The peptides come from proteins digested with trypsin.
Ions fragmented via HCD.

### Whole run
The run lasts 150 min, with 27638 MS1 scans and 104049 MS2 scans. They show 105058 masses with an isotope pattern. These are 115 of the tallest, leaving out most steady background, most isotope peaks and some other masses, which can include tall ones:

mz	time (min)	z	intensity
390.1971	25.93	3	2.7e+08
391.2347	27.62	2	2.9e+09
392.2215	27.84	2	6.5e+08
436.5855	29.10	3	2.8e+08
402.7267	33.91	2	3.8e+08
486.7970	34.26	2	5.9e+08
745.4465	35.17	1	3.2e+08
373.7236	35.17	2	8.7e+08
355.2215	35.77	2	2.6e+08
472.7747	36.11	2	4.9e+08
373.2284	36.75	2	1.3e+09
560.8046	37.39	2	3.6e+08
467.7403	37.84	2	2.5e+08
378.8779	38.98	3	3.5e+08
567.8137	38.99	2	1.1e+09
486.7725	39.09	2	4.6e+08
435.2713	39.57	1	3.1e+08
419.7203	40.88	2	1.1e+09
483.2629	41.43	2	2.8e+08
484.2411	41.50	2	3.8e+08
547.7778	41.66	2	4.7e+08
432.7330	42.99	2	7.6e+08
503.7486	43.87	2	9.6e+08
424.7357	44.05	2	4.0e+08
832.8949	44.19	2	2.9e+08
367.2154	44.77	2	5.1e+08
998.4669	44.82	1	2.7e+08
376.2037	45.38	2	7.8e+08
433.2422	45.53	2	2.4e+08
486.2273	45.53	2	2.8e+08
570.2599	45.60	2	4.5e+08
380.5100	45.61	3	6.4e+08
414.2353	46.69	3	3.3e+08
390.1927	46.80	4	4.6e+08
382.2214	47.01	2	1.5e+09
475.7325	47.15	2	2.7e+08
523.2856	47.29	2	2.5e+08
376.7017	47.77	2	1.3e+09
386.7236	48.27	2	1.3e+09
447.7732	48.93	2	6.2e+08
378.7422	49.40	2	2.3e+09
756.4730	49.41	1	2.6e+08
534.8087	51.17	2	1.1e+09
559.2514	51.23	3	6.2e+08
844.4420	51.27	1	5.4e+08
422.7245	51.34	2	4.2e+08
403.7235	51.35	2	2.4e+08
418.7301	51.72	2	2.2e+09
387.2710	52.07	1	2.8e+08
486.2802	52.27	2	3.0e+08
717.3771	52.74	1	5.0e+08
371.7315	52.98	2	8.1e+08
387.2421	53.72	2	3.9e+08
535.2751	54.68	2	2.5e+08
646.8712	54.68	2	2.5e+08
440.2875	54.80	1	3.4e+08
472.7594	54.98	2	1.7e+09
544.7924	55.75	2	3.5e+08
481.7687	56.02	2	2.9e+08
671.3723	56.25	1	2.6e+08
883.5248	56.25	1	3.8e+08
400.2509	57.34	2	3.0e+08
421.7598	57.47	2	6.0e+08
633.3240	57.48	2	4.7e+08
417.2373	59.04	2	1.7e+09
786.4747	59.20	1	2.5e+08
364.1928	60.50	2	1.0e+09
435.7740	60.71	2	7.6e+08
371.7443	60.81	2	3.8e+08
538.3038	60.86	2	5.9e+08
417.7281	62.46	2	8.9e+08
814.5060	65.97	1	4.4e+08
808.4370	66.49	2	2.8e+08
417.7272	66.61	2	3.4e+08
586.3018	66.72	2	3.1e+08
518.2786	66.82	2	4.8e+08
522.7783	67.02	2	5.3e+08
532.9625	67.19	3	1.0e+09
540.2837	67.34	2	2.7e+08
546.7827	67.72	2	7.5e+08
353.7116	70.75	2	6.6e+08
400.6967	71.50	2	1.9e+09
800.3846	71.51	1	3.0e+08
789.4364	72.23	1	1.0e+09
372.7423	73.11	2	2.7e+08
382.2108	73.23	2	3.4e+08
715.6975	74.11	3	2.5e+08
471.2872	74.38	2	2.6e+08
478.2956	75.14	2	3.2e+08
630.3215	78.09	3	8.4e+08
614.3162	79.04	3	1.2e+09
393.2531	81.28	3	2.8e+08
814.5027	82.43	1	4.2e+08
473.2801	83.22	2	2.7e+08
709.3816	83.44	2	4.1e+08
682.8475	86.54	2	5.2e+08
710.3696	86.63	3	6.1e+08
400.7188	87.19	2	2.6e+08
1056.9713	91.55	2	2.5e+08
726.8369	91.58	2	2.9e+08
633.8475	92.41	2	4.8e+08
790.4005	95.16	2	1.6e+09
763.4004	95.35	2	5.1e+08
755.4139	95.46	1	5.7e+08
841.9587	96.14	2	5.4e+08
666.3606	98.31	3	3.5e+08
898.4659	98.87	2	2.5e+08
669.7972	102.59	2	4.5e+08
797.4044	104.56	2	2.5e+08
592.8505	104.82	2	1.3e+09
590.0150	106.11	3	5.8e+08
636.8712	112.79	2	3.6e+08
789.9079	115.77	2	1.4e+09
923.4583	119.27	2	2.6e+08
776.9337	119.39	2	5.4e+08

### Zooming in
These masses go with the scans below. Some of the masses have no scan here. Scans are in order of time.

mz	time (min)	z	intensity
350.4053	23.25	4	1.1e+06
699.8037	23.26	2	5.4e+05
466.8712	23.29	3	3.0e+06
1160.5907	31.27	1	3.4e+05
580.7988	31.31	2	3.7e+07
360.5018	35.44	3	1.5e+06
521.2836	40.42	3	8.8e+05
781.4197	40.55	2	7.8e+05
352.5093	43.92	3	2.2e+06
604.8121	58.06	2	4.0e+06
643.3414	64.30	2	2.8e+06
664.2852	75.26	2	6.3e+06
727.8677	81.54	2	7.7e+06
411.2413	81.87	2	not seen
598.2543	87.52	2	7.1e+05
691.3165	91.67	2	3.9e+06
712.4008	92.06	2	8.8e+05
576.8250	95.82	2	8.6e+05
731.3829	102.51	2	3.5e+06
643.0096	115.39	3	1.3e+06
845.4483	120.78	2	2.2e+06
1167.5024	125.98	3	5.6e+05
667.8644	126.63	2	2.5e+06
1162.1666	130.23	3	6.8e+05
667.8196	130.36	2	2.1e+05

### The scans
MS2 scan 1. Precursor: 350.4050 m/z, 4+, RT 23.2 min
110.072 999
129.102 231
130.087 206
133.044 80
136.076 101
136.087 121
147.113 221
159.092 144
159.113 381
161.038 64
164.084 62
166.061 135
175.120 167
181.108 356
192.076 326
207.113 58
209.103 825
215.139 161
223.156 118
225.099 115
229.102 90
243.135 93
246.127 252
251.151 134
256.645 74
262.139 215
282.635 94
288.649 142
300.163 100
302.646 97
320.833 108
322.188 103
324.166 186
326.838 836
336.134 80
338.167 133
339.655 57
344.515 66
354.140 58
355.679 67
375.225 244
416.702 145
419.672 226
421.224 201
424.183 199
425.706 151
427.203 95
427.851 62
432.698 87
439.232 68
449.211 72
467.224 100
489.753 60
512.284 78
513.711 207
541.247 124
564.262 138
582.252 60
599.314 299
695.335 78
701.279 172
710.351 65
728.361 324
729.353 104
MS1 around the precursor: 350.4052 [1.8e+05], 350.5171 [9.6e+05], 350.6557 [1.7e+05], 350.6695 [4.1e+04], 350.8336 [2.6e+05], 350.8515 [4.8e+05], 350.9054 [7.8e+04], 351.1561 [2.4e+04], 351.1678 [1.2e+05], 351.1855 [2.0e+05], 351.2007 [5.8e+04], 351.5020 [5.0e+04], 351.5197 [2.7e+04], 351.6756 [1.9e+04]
ID: VC[Carbamidomethyl]ISTHC[Carbamidomethyl]HNDR
Assignment confidence: 99%
Annotation:
110.072,H immonium
133.044,C(cam) immonium
175.120,y1
419.672,y6^2+
513.711,y8^2+
541.247,y4
701.279,y5

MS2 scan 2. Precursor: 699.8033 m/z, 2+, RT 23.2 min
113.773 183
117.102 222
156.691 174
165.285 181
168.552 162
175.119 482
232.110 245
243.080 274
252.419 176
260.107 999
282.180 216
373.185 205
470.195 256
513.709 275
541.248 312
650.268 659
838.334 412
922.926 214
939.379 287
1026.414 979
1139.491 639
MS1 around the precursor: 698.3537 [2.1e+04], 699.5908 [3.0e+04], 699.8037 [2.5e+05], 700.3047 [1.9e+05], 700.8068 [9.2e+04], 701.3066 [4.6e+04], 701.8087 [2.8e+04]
The same neutral mass as scan 1, at another charge and at about the same time. Shared peaks include that scan's y1, y4 and y8^2+.
ID: VC[Carbamidomethyl]ISTHC[Carbamidomethyl]HNDR
Assignment confidence: 99%
Annotation:
175.119,y1
232.110,a2
260.107,b2
373.185,b3
470.195,y7^2+
513.709,y8^2+
541.248,y4
650.268,y10^2+
838.334,y6
939.379,y7
1026.414,y8
1139.491,y9

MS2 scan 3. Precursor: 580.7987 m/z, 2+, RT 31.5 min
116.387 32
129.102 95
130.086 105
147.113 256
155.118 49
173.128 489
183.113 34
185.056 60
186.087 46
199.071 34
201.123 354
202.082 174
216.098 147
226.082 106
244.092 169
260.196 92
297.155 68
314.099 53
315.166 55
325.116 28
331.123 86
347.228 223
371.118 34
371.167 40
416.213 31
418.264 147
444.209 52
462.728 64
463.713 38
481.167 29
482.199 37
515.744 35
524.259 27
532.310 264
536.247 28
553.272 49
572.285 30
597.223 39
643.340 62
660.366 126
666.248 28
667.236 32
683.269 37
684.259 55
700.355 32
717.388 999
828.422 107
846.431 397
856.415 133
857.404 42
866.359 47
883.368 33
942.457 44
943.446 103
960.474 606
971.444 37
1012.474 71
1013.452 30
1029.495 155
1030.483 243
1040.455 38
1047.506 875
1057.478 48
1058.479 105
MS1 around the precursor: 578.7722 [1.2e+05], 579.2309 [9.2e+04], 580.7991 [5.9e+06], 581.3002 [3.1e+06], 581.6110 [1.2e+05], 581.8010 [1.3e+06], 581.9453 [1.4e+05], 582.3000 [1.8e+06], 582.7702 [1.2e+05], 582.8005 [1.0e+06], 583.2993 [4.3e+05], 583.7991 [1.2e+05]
ID: ISNEGQNASIK
Assignment confidence: 99%
Annotation:
129.102,y1-H2O
130.086,y1-NH3
147.113,y1
173.128,a2
183.113,b2-H2O
186.087,GQ internal
201.123,b2
202.082,SN internal
216.098,NE-CO internal
226.082,NE-H2O internal
244.092,NE internal
260.196,y2
297.155,b3-H2O
315.166,b3
331.123,SNE internal
347.228,y3
371.167,GQNA internal
416.213,a4
418.264,y4
444.209,b4
515.744,y10-NH3^2+
524.259,y10^2+
532.310,y5
572.285,precursor-NH3^2+
643.340,y6-NH3
660.366,y6
700.355,y7-NH3
717.388,y7
828.422,y8-H2O
846.431,y8
942.457,y9-H2O
943.446,y9-NH3
960.474,y9
1029.495,y10-H2O
1030.483,y10-NH3
1047.506,y10

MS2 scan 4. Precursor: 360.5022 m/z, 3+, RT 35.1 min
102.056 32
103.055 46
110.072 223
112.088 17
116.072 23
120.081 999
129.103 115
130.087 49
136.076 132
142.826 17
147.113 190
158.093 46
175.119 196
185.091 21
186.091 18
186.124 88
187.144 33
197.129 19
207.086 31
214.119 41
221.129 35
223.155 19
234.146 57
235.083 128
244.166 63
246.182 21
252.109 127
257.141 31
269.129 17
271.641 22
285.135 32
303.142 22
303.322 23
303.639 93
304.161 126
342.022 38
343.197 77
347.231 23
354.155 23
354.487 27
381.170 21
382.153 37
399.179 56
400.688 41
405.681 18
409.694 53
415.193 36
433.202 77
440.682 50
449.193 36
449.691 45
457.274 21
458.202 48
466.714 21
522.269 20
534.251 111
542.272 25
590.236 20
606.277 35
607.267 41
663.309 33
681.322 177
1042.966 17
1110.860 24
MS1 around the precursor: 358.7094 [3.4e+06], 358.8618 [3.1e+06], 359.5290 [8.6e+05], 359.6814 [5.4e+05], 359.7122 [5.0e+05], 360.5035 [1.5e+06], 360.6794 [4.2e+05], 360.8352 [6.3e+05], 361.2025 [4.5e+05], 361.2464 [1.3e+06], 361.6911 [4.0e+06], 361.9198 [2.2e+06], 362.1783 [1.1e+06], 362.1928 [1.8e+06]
ID: FNHFTEER
Assignment confidence: 99%
Annotation:
102.056,E immonium
110.072,H immonium
112.088,R-NH3 immonium
120.081,F immonium
158.093,y1-NH3
175.119,y1
252.109,NH internal
257.141,HF-CO internal
285.135,HF internal
304.161,y2
381.170,b3-H2O
382.153,b3-NH3
399.179,b3
400.688,y6-H2O^2+
409.694,y6^2+
415.193,y3-H2O
433.202,y3
458.202,y7-NH3^2+
466.714,y7^2+
534.251,y4
663.309,y5-H2O
681.322,y5

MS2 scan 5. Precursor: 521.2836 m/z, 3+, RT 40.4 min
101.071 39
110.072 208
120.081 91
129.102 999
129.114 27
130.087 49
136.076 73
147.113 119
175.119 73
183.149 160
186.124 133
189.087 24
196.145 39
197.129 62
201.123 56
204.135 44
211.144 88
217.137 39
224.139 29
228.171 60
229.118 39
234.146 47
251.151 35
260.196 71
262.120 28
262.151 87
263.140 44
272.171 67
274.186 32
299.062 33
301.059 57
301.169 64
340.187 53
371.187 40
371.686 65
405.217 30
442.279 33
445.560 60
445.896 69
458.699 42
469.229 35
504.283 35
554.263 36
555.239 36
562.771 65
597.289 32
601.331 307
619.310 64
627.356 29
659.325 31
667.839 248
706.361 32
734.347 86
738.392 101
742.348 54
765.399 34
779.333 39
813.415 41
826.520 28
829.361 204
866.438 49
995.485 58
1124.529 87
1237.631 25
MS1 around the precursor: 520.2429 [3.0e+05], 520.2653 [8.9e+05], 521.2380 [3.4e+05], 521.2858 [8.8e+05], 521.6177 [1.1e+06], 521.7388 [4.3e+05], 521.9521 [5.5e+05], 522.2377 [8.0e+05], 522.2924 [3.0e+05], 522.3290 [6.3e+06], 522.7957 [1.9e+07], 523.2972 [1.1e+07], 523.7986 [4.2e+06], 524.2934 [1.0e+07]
ID: VKPLEEQHPLESR
Assignment confidence: 99%
Annotation:
101.071,Q immonium
110.072,H immonium
129.114,R immonium
175.119,y1
211.144,b2-NH3
228.171,b2
262.151,y2
301.169,y5^2+
340.187,b6-NH3^2+
445.560,y11^3+
445.896,y11^3+ iso1
469.229,PLEE internal
504.283,y4
554.263,y9-NH3^2+
562.771,y9^2+
597.289,PLEEQ internal
601.331,y5
619.310,y10^2+
659.325,y11-NH3^2+
667.839,y11^2+
734.347,PLEEQH internal
738.392,y6
866.438,y7
995.485,y8
1124.529,y9
1237.631,y10

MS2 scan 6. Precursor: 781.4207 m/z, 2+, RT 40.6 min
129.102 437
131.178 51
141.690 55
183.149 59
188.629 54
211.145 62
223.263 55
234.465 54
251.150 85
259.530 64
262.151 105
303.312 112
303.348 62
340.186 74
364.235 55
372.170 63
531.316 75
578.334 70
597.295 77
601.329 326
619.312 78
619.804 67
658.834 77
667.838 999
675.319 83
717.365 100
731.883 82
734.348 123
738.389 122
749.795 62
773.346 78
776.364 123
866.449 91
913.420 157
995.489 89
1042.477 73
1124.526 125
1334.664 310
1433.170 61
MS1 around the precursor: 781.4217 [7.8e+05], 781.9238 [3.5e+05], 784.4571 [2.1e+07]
The same neutral mass as scan 5, at another charge and at about the same time. The peaks in common include that scan's y2, y5, y6, y7, y8, y9, y10^2+ and y11^2+.
ID: VKPLEEQHPLESR
Assignment confidence: 99%
Annotation:
211.145,b2-NH3
262.151,y2
340.186,b6-NH3^2+
601.329,y5
619.312,y10^2+
658.834,y11-H2O^2+
667.838,y11^2+
731.883,y12^2+
734.348,PLEEQH internal
738.389,y6
866.449,y7
995.489,y8
1124.526,y9
1334.664,y11

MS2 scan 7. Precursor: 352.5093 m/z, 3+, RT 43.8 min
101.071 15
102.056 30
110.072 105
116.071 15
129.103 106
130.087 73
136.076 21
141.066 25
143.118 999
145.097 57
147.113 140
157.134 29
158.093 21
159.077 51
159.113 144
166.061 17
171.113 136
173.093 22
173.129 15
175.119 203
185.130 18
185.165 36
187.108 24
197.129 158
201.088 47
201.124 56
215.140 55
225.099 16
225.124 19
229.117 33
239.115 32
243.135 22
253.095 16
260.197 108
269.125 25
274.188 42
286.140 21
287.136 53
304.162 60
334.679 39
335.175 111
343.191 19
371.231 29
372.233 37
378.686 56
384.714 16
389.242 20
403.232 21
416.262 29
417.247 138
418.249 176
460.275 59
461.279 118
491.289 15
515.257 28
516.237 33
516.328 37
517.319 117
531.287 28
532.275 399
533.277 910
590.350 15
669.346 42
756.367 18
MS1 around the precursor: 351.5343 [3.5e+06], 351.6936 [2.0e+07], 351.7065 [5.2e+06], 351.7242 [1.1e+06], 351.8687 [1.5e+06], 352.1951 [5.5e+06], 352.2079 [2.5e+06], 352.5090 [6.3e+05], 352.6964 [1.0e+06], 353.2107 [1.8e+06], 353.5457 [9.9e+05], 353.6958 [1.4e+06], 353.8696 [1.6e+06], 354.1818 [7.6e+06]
ID: DAISHDLER
Assignment confidence: 99%
Annotation:
102.056,E immonium
110.072,H immonium
158.093,y1-NH3
159.077,a2
175.119,y1
287.136,y2-NH3
304.162,y2
378.686,y6^2+
417.247,y3
532.275,y4
756.367,y6

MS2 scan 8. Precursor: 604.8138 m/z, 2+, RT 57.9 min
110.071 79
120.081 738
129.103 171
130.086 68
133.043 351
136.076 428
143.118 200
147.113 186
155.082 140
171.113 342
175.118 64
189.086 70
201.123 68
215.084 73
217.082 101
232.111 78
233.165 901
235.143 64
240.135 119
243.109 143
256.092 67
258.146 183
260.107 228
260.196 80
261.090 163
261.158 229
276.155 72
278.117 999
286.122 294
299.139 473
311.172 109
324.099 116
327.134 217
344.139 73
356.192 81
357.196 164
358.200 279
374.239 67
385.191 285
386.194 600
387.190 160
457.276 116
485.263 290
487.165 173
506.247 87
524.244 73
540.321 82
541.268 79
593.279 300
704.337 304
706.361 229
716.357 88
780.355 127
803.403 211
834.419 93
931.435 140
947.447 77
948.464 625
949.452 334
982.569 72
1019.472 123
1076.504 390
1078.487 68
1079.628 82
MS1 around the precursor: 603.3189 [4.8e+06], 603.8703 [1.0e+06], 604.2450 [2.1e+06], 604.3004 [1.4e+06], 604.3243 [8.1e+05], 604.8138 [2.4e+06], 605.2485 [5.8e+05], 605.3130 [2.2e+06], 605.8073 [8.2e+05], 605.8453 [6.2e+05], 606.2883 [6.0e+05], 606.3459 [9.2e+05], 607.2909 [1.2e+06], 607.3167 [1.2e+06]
ID: FINQLSTEEK
Assignment confidence: 99%
Annotation:
120.081,F immonium
129.103,y1-H2O
130.086,y1-NH3
147.113,y1
233.165,a2
258.146,y2-H2O
261.158,b2
276.155,y2
356.192,INQ internal
357.196,b3-H2O
387.190,y3-H2O
506.247,y4
593.279,y5
706.361,y6
834.419,y7
931.435,y8-NH3
948.464,y8

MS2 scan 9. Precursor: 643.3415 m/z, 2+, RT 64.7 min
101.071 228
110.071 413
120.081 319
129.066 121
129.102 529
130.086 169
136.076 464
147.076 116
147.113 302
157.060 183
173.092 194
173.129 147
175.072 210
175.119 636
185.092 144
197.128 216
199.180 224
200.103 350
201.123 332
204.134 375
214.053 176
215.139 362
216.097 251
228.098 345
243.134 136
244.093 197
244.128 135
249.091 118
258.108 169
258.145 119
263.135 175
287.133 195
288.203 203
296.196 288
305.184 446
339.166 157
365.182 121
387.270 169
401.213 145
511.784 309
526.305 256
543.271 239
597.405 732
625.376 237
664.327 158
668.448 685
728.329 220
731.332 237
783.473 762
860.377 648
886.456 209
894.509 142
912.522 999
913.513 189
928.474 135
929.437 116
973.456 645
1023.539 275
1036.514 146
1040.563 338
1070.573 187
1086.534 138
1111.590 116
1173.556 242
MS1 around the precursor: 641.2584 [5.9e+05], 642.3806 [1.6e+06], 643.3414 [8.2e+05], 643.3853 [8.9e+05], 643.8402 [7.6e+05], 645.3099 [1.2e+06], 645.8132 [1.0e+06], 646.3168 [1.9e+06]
ID: SSAQEDAPIVIR
Assignment confidence: 99%
Annotation:
101.071,Q immonium
147.076,a2
157.060,b2-H2O
175.072,b2
175.119,y1
228.098,b3-H2O
287.133,SAQ internal
288.203,y2
387.270,y3
511.784,y9-H2O^2+
597.405,y5
668.448,y6
783.473,y7
894.509,y8-H2O
912.522,y8
1023.539,y9-NH3
1040.563,y9
1111.590,y10

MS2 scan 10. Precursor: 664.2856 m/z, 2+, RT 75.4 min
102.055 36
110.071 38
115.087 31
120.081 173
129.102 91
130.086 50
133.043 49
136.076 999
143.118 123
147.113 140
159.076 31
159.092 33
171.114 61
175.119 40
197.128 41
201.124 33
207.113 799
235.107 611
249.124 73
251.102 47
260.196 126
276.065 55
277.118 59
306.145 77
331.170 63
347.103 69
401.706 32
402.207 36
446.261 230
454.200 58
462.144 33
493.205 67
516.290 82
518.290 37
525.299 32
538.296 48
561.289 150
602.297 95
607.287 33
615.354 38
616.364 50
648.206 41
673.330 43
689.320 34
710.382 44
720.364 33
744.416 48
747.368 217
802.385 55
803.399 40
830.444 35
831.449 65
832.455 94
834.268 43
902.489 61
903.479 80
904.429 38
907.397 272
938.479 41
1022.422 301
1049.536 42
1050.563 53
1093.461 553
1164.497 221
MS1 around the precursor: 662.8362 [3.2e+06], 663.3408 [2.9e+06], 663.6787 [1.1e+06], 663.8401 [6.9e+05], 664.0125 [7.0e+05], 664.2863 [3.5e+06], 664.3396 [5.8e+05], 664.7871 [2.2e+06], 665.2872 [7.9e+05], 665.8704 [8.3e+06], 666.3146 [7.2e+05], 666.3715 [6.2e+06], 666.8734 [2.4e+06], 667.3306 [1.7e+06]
ID: YAADC[Carbamidomethyl]WDGELK
Assignment confidence: 99%
Annotation:
102.055,E immonium
129.102,y1-H2O
130.086,y1-NH3
133.043,C(cam) immonium
136.076,Y immonium
147.113,y1
159.092,W immonium
207.113,a2
235.107,b2
260.196,y2
276.065,DC[Carbamidomethyl] internal
306.145,b3
347.103,ADC[Carbamidomethyl] internal
446.261,y4
454.200,y7^2+
462.144,DC[Carbamidomethyl]W internal
561.289,y5
747.368,y6
907.397,y7
1022.422,y8
1093.461,y9
1164.497,y10

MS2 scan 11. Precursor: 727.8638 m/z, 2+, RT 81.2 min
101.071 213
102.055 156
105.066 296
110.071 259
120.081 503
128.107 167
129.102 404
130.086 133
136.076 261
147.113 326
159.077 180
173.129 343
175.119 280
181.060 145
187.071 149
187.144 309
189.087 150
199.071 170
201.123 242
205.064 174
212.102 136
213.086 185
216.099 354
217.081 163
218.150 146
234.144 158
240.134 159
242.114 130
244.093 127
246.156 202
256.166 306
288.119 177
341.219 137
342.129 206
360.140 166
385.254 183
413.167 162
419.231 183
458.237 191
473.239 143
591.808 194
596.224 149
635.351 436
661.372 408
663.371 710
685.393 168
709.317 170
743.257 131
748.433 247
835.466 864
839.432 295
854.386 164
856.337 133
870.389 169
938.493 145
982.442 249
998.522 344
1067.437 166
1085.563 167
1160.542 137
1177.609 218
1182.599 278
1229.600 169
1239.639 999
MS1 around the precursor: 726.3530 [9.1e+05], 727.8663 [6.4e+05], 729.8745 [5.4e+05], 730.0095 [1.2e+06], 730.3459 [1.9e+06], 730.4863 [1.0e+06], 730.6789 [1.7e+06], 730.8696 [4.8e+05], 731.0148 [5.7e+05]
ID: SQGPSYSLSYPIR
Assignment confidence: 99%
Annotation:
101.071,Q immonium
136.076,Y immonium
175.119,y1
199.071,b2-NH3
216.099,b2
242.114,GPS internal
385.254,y3
591.808,y10^2+
635.351,y5
748.433,y6
835.466,y7
998.522,y8
1085.563,y9
1182.599,y10
1239.639,y11

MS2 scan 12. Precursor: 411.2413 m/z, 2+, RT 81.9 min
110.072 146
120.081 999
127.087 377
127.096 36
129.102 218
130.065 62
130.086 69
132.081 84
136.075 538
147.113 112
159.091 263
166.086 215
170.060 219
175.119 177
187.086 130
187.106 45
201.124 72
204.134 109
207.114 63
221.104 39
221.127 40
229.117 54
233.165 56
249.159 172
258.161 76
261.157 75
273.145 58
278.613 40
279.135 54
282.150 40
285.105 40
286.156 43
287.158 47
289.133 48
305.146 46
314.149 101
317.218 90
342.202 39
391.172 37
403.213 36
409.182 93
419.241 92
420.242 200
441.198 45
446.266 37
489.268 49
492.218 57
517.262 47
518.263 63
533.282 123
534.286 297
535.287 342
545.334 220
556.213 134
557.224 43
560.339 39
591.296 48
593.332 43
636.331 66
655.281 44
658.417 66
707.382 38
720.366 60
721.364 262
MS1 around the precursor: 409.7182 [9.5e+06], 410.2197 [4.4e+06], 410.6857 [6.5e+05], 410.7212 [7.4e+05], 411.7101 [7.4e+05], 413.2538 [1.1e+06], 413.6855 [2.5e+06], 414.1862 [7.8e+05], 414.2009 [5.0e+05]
ID: YLDILGK
Assignment confidence: 95%
Annotation:
129.102,y1-H2O
130.086,y1-NH3
136.075,Y immonium
147.113,y1
187.106,y2-NH3
204.134,y2
249.159,a2
317.218,y3
545.334,y5
658.417,y6

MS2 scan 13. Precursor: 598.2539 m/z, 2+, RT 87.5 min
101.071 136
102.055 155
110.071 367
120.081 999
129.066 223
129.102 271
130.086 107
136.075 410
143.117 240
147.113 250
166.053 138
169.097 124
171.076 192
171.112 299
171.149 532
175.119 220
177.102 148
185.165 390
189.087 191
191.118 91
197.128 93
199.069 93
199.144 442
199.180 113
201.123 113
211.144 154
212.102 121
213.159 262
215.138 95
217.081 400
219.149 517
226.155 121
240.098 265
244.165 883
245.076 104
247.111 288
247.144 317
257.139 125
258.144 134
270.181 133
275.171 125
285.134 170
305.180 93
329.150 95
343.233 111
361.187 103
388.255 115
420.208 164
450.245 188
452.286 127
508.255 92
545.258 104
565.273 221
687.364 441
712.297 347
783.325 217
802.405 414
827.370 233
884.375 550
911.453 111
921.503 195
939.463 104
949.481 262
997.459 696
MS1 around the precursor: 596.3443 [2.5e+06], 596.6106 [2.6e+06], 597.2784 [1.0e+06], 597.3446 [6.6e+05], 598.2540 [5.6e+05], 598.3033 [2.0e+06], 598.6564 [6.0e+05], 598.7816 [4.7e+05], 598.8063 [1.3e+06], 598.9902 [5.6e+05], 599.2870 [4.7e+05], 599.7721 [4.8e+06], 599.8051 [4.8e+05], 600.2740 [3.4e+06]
ID: [Gln->pyro-Glu]-QQEDFDFQR
Assignment confidence: 90%
Annotation:
101.071,Q immonium
102.055,E immonium
120.081,F immonium
175.119,y1
212.102,a2
240.098,b2
450.245,y3
565.273,y4
827.370,y6

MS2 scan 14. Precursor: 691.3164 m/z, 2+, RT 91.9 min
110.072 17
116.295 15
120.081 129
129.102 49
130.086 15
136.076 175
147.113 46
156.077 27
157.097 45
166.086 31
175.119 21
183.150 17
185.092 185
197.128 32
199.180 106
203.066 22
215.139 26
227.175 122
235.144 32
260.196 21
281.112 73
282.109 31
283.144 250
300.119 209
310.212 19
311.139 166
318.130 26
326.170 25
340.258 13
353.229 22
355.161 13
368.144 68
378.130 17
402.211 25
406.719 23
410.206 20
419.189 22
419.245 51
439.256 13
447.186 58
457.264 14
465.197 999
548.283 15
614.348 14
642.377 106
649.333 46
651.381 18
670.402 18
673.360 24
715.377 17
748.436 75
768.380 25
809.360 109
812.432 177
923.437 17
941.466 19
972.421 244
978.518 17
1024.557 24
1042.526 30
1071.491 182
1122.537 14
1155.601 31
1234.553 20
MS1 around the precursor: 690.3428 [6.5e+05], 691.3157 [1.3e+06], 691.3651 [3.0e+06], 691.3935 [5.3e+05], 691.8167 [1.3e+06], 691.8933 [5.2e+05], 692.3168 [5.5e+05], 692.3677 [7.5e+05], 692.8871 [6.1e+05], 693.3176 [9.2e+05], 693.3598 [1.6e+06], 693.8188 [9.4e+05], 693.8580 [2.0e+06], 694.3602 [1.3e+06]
ID: FYVYC[Carbamidomethyl]TEPFR
Assignment confidence: 99%
Annotation:
120.081,F immonium
136.076,Y immonium
175.119,y1
283.144,a2
311.139,b2
402.211,y3-NH3
410.206,b3
548.283,y4
649.333,y5
809.360,y6
972.421,y7
1071.491,y8
1234.553,y9

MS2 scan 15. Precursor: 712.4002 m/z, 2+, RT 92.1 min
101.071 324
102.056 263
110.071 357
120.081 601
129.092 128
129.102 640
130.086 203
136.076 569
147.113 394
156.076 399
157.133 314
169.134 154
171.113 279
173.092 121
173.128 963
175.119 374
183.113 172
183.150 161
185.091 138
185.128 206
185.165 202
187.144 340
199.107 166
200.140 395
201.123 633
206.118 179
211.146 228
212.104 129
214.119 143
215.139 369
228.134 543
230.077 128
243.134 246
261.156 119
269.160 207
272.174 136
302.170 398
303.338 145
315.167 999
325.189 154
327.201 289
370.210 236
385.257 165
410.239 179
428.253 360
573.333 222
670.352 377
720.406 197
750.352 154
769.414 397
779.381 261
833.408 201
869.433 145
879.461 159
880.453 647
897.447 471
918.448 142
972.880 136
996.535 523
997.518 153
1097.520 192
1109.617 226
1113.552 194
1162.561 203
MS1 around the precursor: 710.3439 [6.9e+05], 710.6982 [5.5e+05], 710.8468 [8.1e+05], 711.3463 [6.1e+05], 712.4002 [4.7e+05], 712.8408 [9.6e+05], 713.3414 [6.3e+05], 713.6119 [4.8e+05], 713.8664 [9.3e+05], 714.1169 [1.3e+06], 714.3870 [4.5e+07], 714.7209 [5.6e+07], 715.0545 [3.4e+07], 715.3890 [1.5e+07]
ID: TVNLVQVSNVTLH
Assignment confidence: 99%
Annotation:
101.071,Q immonium
110.071,H immonium
156.076,y1
173.128,a2
183.113,b2-H2O
201.123,b2
269.160,y2
315.167,b3
327.201,VNL internal
370.210,y3
410.239,b4-H2O
428.253,b4
670.352,y6
769.414,y7
879.461,y8-H2O
880.453,y8-NH3
996.535,y9
1109.617,y10

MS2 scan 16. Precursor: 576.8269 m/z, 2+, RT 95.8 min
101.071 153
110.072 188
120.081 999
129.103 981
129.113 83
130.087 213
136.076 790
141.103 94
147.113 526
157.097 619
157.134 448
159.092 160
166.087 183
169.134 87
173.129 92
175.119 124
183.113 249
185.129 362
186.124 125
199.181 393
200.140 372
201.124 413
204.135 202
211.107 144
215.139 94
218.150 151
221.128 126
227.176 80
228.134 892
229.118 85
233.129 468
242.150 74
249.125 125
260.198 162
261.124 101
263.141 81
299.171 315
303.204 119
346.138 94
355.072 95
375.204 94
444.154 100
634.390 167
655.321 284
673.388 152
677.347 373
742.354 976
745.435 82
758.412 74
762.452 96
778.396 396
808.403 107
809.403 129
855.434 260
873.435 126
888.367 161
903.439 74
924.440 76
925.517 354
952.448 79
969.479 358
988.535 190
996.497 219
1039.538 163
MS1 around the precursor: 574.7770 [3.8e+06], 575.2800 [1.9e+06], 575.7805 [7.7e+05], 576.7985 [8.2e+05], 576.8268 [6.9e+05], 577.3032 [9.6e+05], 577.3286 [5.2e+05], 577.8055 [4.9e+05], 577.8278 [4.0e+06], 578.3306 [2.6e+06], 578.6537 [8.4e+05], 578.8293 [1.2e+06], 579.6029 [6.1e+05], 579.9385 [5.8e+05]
ID: LNYQNFLLK
Assignment confidence: 99%
Annotation:
101.071,Q immonium
120.081,F immonium
129.103,y1-H2O
130.087,y1-NH3
136.076,Y immonium
147.113,y1
200.140,a2
211.107,b2-NH3
228.134,b2
260.198,y2
375.204,NFL internal
634.390,y5
745.435,y6-NH3
762.452,y6
925.517,y7
988.535,b8-H2O

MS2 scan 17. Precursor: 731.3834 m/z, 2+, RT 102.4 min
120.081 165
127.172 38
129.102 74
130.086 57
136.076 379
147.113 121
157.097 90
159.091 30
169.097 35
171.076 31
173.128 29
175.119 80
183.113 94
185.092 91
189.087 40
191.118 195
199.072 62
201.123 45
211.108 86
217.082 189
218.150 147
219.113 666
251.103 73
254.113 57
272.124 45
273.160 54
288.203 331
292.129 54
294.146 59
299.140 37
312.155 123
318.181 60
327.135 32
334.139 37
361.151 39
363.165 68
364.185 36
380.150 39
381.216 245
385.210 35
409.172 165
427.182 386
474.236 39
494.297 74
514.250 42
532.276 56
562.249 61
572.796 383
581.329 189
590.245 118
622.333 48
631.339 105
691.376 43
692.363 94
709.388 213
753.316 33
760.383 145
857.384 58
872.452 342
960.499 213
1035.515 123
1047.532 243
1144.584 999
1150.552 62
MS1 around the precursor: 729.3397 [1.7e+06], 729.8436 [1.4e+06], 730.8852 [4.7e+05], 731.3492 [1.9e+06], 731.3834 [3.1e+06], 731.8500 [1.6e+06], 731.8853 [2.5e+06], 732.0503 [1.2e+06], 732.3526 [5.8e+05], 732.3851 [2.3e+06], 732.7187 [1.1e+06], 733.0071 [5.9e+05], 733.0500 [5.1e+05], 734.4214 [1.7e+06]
ID: FAVPSSLEVEDLR
Assignment confidence: 99%
Annotation:
120.081,F immonium
157.097,PS-CO internal
173.128,SL-CO internal
175.119,y1
183.113,SL-H2O internal
185.092,PS internal
191.118,a2
201.123,SL internal
219.113,b2
254.113,PSS-H2O internal
272.124,PSS internal
288.203,y2
318.181,b3
385.210,PSSL internal
514.250,PSSLE internal
532.276,y4
572.796,y10^2+
622.333,y11^2+
631.339,y5
760.383,y6
960.499,y8
1047.532,y9
1144.584,y10

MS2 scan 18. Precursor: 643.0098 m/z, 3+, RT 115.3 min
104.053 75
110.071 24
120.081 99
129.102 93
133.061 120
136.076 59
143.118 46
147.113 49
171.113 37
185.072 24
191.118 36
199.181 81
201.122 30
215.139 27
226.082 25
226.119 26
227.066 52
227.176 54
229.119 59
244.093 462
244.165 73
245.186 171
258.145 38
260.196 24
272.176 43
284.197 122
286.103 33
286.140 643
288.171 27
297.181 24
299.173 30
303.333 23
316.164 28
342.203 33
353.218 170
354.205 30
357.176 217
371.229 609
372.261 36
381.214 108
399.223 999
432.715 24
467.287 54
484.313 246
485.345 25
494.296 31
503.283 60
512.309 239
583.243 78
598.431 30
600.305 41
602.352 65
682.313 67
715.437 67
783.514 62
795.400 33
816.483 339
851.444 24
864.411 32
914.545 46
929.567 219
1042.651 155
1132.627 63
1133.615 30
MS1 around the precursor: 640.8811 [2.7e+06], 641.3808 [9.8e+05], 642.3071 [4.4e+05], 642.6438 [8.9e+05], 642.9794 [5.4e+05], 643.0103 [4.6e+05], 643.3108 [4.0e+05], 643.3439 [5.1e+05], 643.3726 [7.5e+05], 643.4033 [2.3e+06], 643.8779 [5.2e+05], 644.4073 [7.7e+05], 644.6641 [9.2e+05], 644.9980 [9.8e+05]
ID: PQGGQDVLSMMGQLLKPK
Assignment confidence: 45%
Lower-ranked matches: PQGGQDVISMMGQLLKPK (confidence 45%)
Leucine and isoleucine cannot be told apart here.
Annotation (first sequence):
104.053,M immonium
129.102,y1-H2O
147.113,y1
226.119,b2
244.165,y2
372.261,y3
485.345,y4
583.243,b6
598.431,y5
682.313,b7
783.514,y7
795.400,b8
851.444,y16^2+
864.411,b9-H2O
914.545,y8
1132.627,y10

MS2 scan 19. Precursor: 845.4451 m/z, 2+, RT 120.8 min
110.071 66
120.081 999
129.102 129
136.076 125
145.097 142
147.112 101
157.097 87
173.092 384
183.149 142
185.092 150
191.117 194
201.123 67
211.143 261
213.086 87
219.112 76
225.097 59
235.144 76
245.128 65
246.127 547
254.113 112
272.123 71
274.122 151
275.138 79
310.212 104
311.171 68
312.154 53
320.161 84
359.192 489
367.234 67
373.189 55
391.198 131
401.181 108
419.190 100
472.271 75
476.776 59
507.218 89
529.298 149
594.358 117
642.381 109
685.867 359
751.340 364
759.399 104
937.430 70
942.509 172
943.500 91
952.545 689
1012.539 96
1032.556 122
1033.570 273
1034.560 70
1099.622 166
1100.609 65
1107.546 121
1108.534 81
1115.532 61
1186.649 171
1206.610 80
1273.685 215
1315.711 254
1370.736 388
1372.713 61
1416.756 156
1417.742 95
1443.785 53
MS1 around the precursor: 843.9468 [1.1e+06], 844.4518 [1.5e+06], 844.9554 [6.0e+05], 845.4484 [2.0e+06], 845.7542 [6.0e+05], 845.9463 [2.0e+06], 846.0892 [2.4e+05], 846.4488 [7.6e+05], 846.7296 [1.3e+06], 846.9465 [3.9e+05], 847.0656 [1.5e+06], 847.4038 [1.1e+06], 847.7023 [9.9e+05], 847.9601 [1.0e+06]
ID: TAFPSSFPNVLGLPDK
Assignment confidence: 99%
Annotation:
120.081,F immonium
129.102,y1-H2O
145.097,a2
147.112,y1
157.097,PS-CO internal
173.092,b2
183.149,LP-CO internal
185.092,PS internal
191.117,AF-CO internal
211.143,LP internal
213.086,PD internal
219.112,AF internal
245.128,FP internal
254.113,PSS-H2O internal
272.123,PSS internal
311.171,PNV internal
320.161,b3
359.192,y3
419.190,FPSS internal
472.271,y4
476.776,y9^2+
529.298,y5
594.358,PNVLGL internal
642.381,y6
685.867,y13^2+
759.399,y14^2+
952.545,y9
1099.622,y10
1186.649,y11
1273.685,y12
1370.736,y13

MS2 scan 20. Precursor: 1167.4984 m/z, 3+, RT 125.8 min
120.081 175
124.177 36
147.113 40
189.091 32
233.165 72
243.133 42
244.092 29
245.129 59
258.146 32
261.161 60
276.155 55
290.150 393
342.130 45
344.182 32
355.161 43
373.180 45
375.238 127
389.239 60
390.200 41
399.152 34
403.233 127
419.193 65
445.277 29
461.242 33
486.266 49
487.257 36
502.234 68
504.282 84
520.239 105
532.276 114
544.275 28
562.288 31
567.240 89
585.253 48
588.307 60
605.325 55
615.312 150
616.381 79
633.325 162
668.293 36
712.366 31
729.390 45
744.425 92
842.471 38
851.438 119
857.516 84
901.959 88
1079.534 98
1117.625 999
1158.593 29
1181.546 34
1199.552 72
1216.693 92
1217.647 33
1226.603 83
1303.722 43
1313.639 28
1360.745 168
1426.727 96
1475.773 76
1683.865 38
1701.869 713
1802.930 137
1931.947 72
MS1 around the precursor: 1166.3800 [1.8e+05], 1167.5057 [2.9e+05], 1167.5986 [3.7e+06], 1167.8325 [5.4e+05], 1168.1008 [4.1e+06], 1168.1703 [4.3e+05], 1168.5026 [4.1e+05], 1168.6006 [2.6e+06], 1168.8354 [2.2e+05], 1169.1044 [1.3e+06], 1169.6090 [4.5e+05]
ID: EVNENSYDEDM[Oxidation]DDTTSNVSLFGDFESVNLAK
Assignment confidence: 60%
Annotation:
120.081,F immonium
147.113,y1
445.277,y4
1079.534,y10
1226.603,y11
1426.727,y13

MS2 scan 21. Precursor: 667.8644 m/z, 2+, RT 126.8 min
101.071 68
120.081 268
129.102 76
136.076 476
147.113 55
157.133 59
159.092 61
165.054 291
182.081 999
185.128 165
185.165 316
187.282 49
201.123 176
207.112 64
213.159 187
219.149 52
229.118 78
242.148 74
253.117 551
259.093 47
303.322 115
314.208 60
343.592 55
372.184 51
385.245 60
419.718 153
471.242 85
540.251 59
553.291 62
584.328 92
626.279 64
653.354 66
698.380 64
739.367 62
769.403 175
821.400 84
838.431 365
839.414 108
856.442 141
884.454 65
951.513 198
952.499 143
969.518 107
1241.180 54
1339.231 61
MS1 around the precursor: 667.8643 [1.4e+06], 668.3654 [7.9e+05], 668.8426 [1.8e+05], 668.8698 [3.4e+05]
ID: LVEELNASLLAY
Assignment confidence: 99%
Annotation:
136.076,Y immonium
157.133,LA-CO internal
182.081,y1
185.128,LA internal
185.165,a2
201.123,SL internal
213.159,b2
229.118,VE internal
253.117,y2
259.093,EE internal
314.208,a3
385.245,ASLL internal
471.242,b4
584.328,b5
698.380,b6
769.403,b7
838.431,b8-H2O
839.414,b8-NH3
856.442,b8
951.513,b9-H2O
952.499,b9-NH3
969.518,b9

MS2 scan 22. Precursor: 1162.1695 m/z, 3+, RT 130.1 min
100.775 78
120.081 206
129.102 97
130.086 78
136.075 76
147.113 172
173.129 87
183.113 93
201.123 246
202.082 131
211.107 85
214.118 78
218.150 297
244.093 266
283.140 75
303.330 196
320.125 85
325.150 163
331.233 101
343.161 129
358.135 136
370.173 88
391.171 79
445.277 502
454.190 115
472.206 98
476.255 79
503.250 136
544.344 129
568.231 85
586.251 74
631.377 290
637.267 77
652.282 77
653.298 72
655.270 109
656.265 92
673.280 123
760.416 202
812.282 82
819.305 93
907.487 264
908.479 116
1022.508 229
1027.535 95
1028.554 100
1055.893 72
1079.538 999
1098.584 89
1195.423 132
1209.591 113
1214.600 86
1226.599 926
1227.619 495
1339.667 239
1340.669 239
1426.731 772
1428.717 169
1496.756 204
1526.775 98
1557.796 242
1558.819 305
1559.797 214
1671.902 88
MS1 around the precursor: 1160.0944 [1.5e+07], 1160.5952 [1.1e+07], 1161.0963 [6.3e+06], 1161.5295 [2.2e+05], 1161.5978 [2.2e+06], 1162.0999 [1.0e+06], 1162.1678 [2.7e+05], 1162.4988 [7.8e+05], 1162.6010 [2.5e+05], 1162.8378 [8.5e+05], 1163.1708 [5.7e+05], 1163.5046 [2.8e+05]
ID: EVNENSYDEDMDDTTSNVSLFGDFESVNLAK
Assignment confidence: 99%
Annotation:
120.081,F immonium
129.102,y1-H2O
130.086,y1-NH3
136.075,Y immonium
147.113,y1
201.123,a2
202.082,NS internal
211.107,b2-H2O
214.118,VN internal
218.150,y2
244.093,NE internal
320.125,FGD internal
325.150,b3-H2O
331.233,y3
343.161,b3
358.135,NEN internal
445.277,y4
454.190,b4-H2O
472.206,b4
503.250,y9-NH3^2+
544.344,y5
568.231,b5-H2O
586.251,b5
631.377,y6
655.270,b6-H2O
673.280,b6
760.416,y7
819.305,b7-NH3
907.487,y8
1022.508,y9
1079.538,y10
1195.423,b10
1209.591,y11-NH3
1226.599,y11
1339.667,y12
1340.669,y12 iso1
1426.731,y13

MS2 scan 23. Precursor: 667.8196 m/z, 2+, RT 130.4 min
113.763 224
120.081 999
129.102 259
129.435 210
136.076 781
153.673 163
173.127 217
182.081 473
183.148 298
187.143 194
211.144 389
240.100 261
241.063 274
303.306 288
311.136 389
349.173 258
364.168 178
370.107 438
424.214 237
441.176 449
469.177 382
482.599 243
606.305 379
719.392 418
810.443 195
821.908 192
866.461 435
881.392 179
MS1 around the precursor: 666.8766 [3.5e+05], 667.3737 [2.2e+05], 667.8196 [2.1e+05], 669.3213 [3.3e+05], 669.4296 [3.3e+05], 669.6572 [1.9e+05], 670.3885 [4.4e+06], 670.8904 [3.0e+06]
ID: C[Pyro-carbamidomethyl]PEVFLSAVSDK
Assignment confidence: 75%
Annotation:
120.081,F immonium
129.102,y1-H2O
241.063,b2
349.173,y3
370.107,b3
441.176,a4
469.177,b4
606.305,y6
719.392,y7
866.461,y8

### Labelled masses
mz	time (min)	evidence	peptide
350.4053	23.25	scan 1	VC[Carbamidomethyl]ISTHC[Carbamidomethyl]HNDR
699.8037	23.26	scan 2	VC[Carbamidomethyl]ISTHC[Carbamidomethyl]HNDR
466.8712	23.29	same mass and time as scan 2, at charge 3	VC[Carbamidomethyl]ISTHC[Carbamidomethyl]HNDR
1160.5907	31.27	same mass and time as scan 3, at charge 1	ISNEGQNASIK
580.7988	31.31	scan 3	ISNEGQNASIK
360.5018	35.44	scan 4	FNHFTEER
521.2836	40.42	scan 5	VKPLEEQHPLESR
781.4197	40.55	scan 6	VKPLEEQHPLESR
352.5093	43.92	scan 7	DAISHDLER
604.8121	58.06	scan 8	FINQLSTEEK
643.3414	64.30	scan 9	SSAQEDAPIVIR
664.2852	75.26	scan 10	YAADC[Carbamidomethyl]WDGELK
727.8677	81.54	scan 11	SQGPSYSLSYPIR
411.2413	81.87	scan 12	YLDILGK
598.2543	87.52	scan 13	[Gln->pyro-Glu]-QQEDFDFQR
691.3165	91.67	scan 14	FYVYC[Carbamidomethyl]TEPFR
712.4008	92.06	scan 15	TVNLVQVSNVTLH
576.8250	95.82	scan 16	LNYQNFLLK
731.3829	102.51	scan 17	FAVPSSLEVEDLR
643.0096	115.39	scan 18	PQGGQDVLSMMGQLLKPK (I or L uncertain)
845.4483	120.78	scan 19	TAFPSSFPNVLGLPDK
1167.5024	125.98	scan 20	EVNENSYDEDM[Oxidation]DDTTSNVSLFGDFESVNLAK (uncertain)
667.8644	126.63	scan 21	LVEELNASLLAY
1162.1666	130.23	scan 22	EVNENSYDEDMDDTTSNVSLFGDFESVNLAK
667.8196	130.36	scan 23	C[Pyro-carbamidomethyl]PEVFLSAVSDK (uncertain)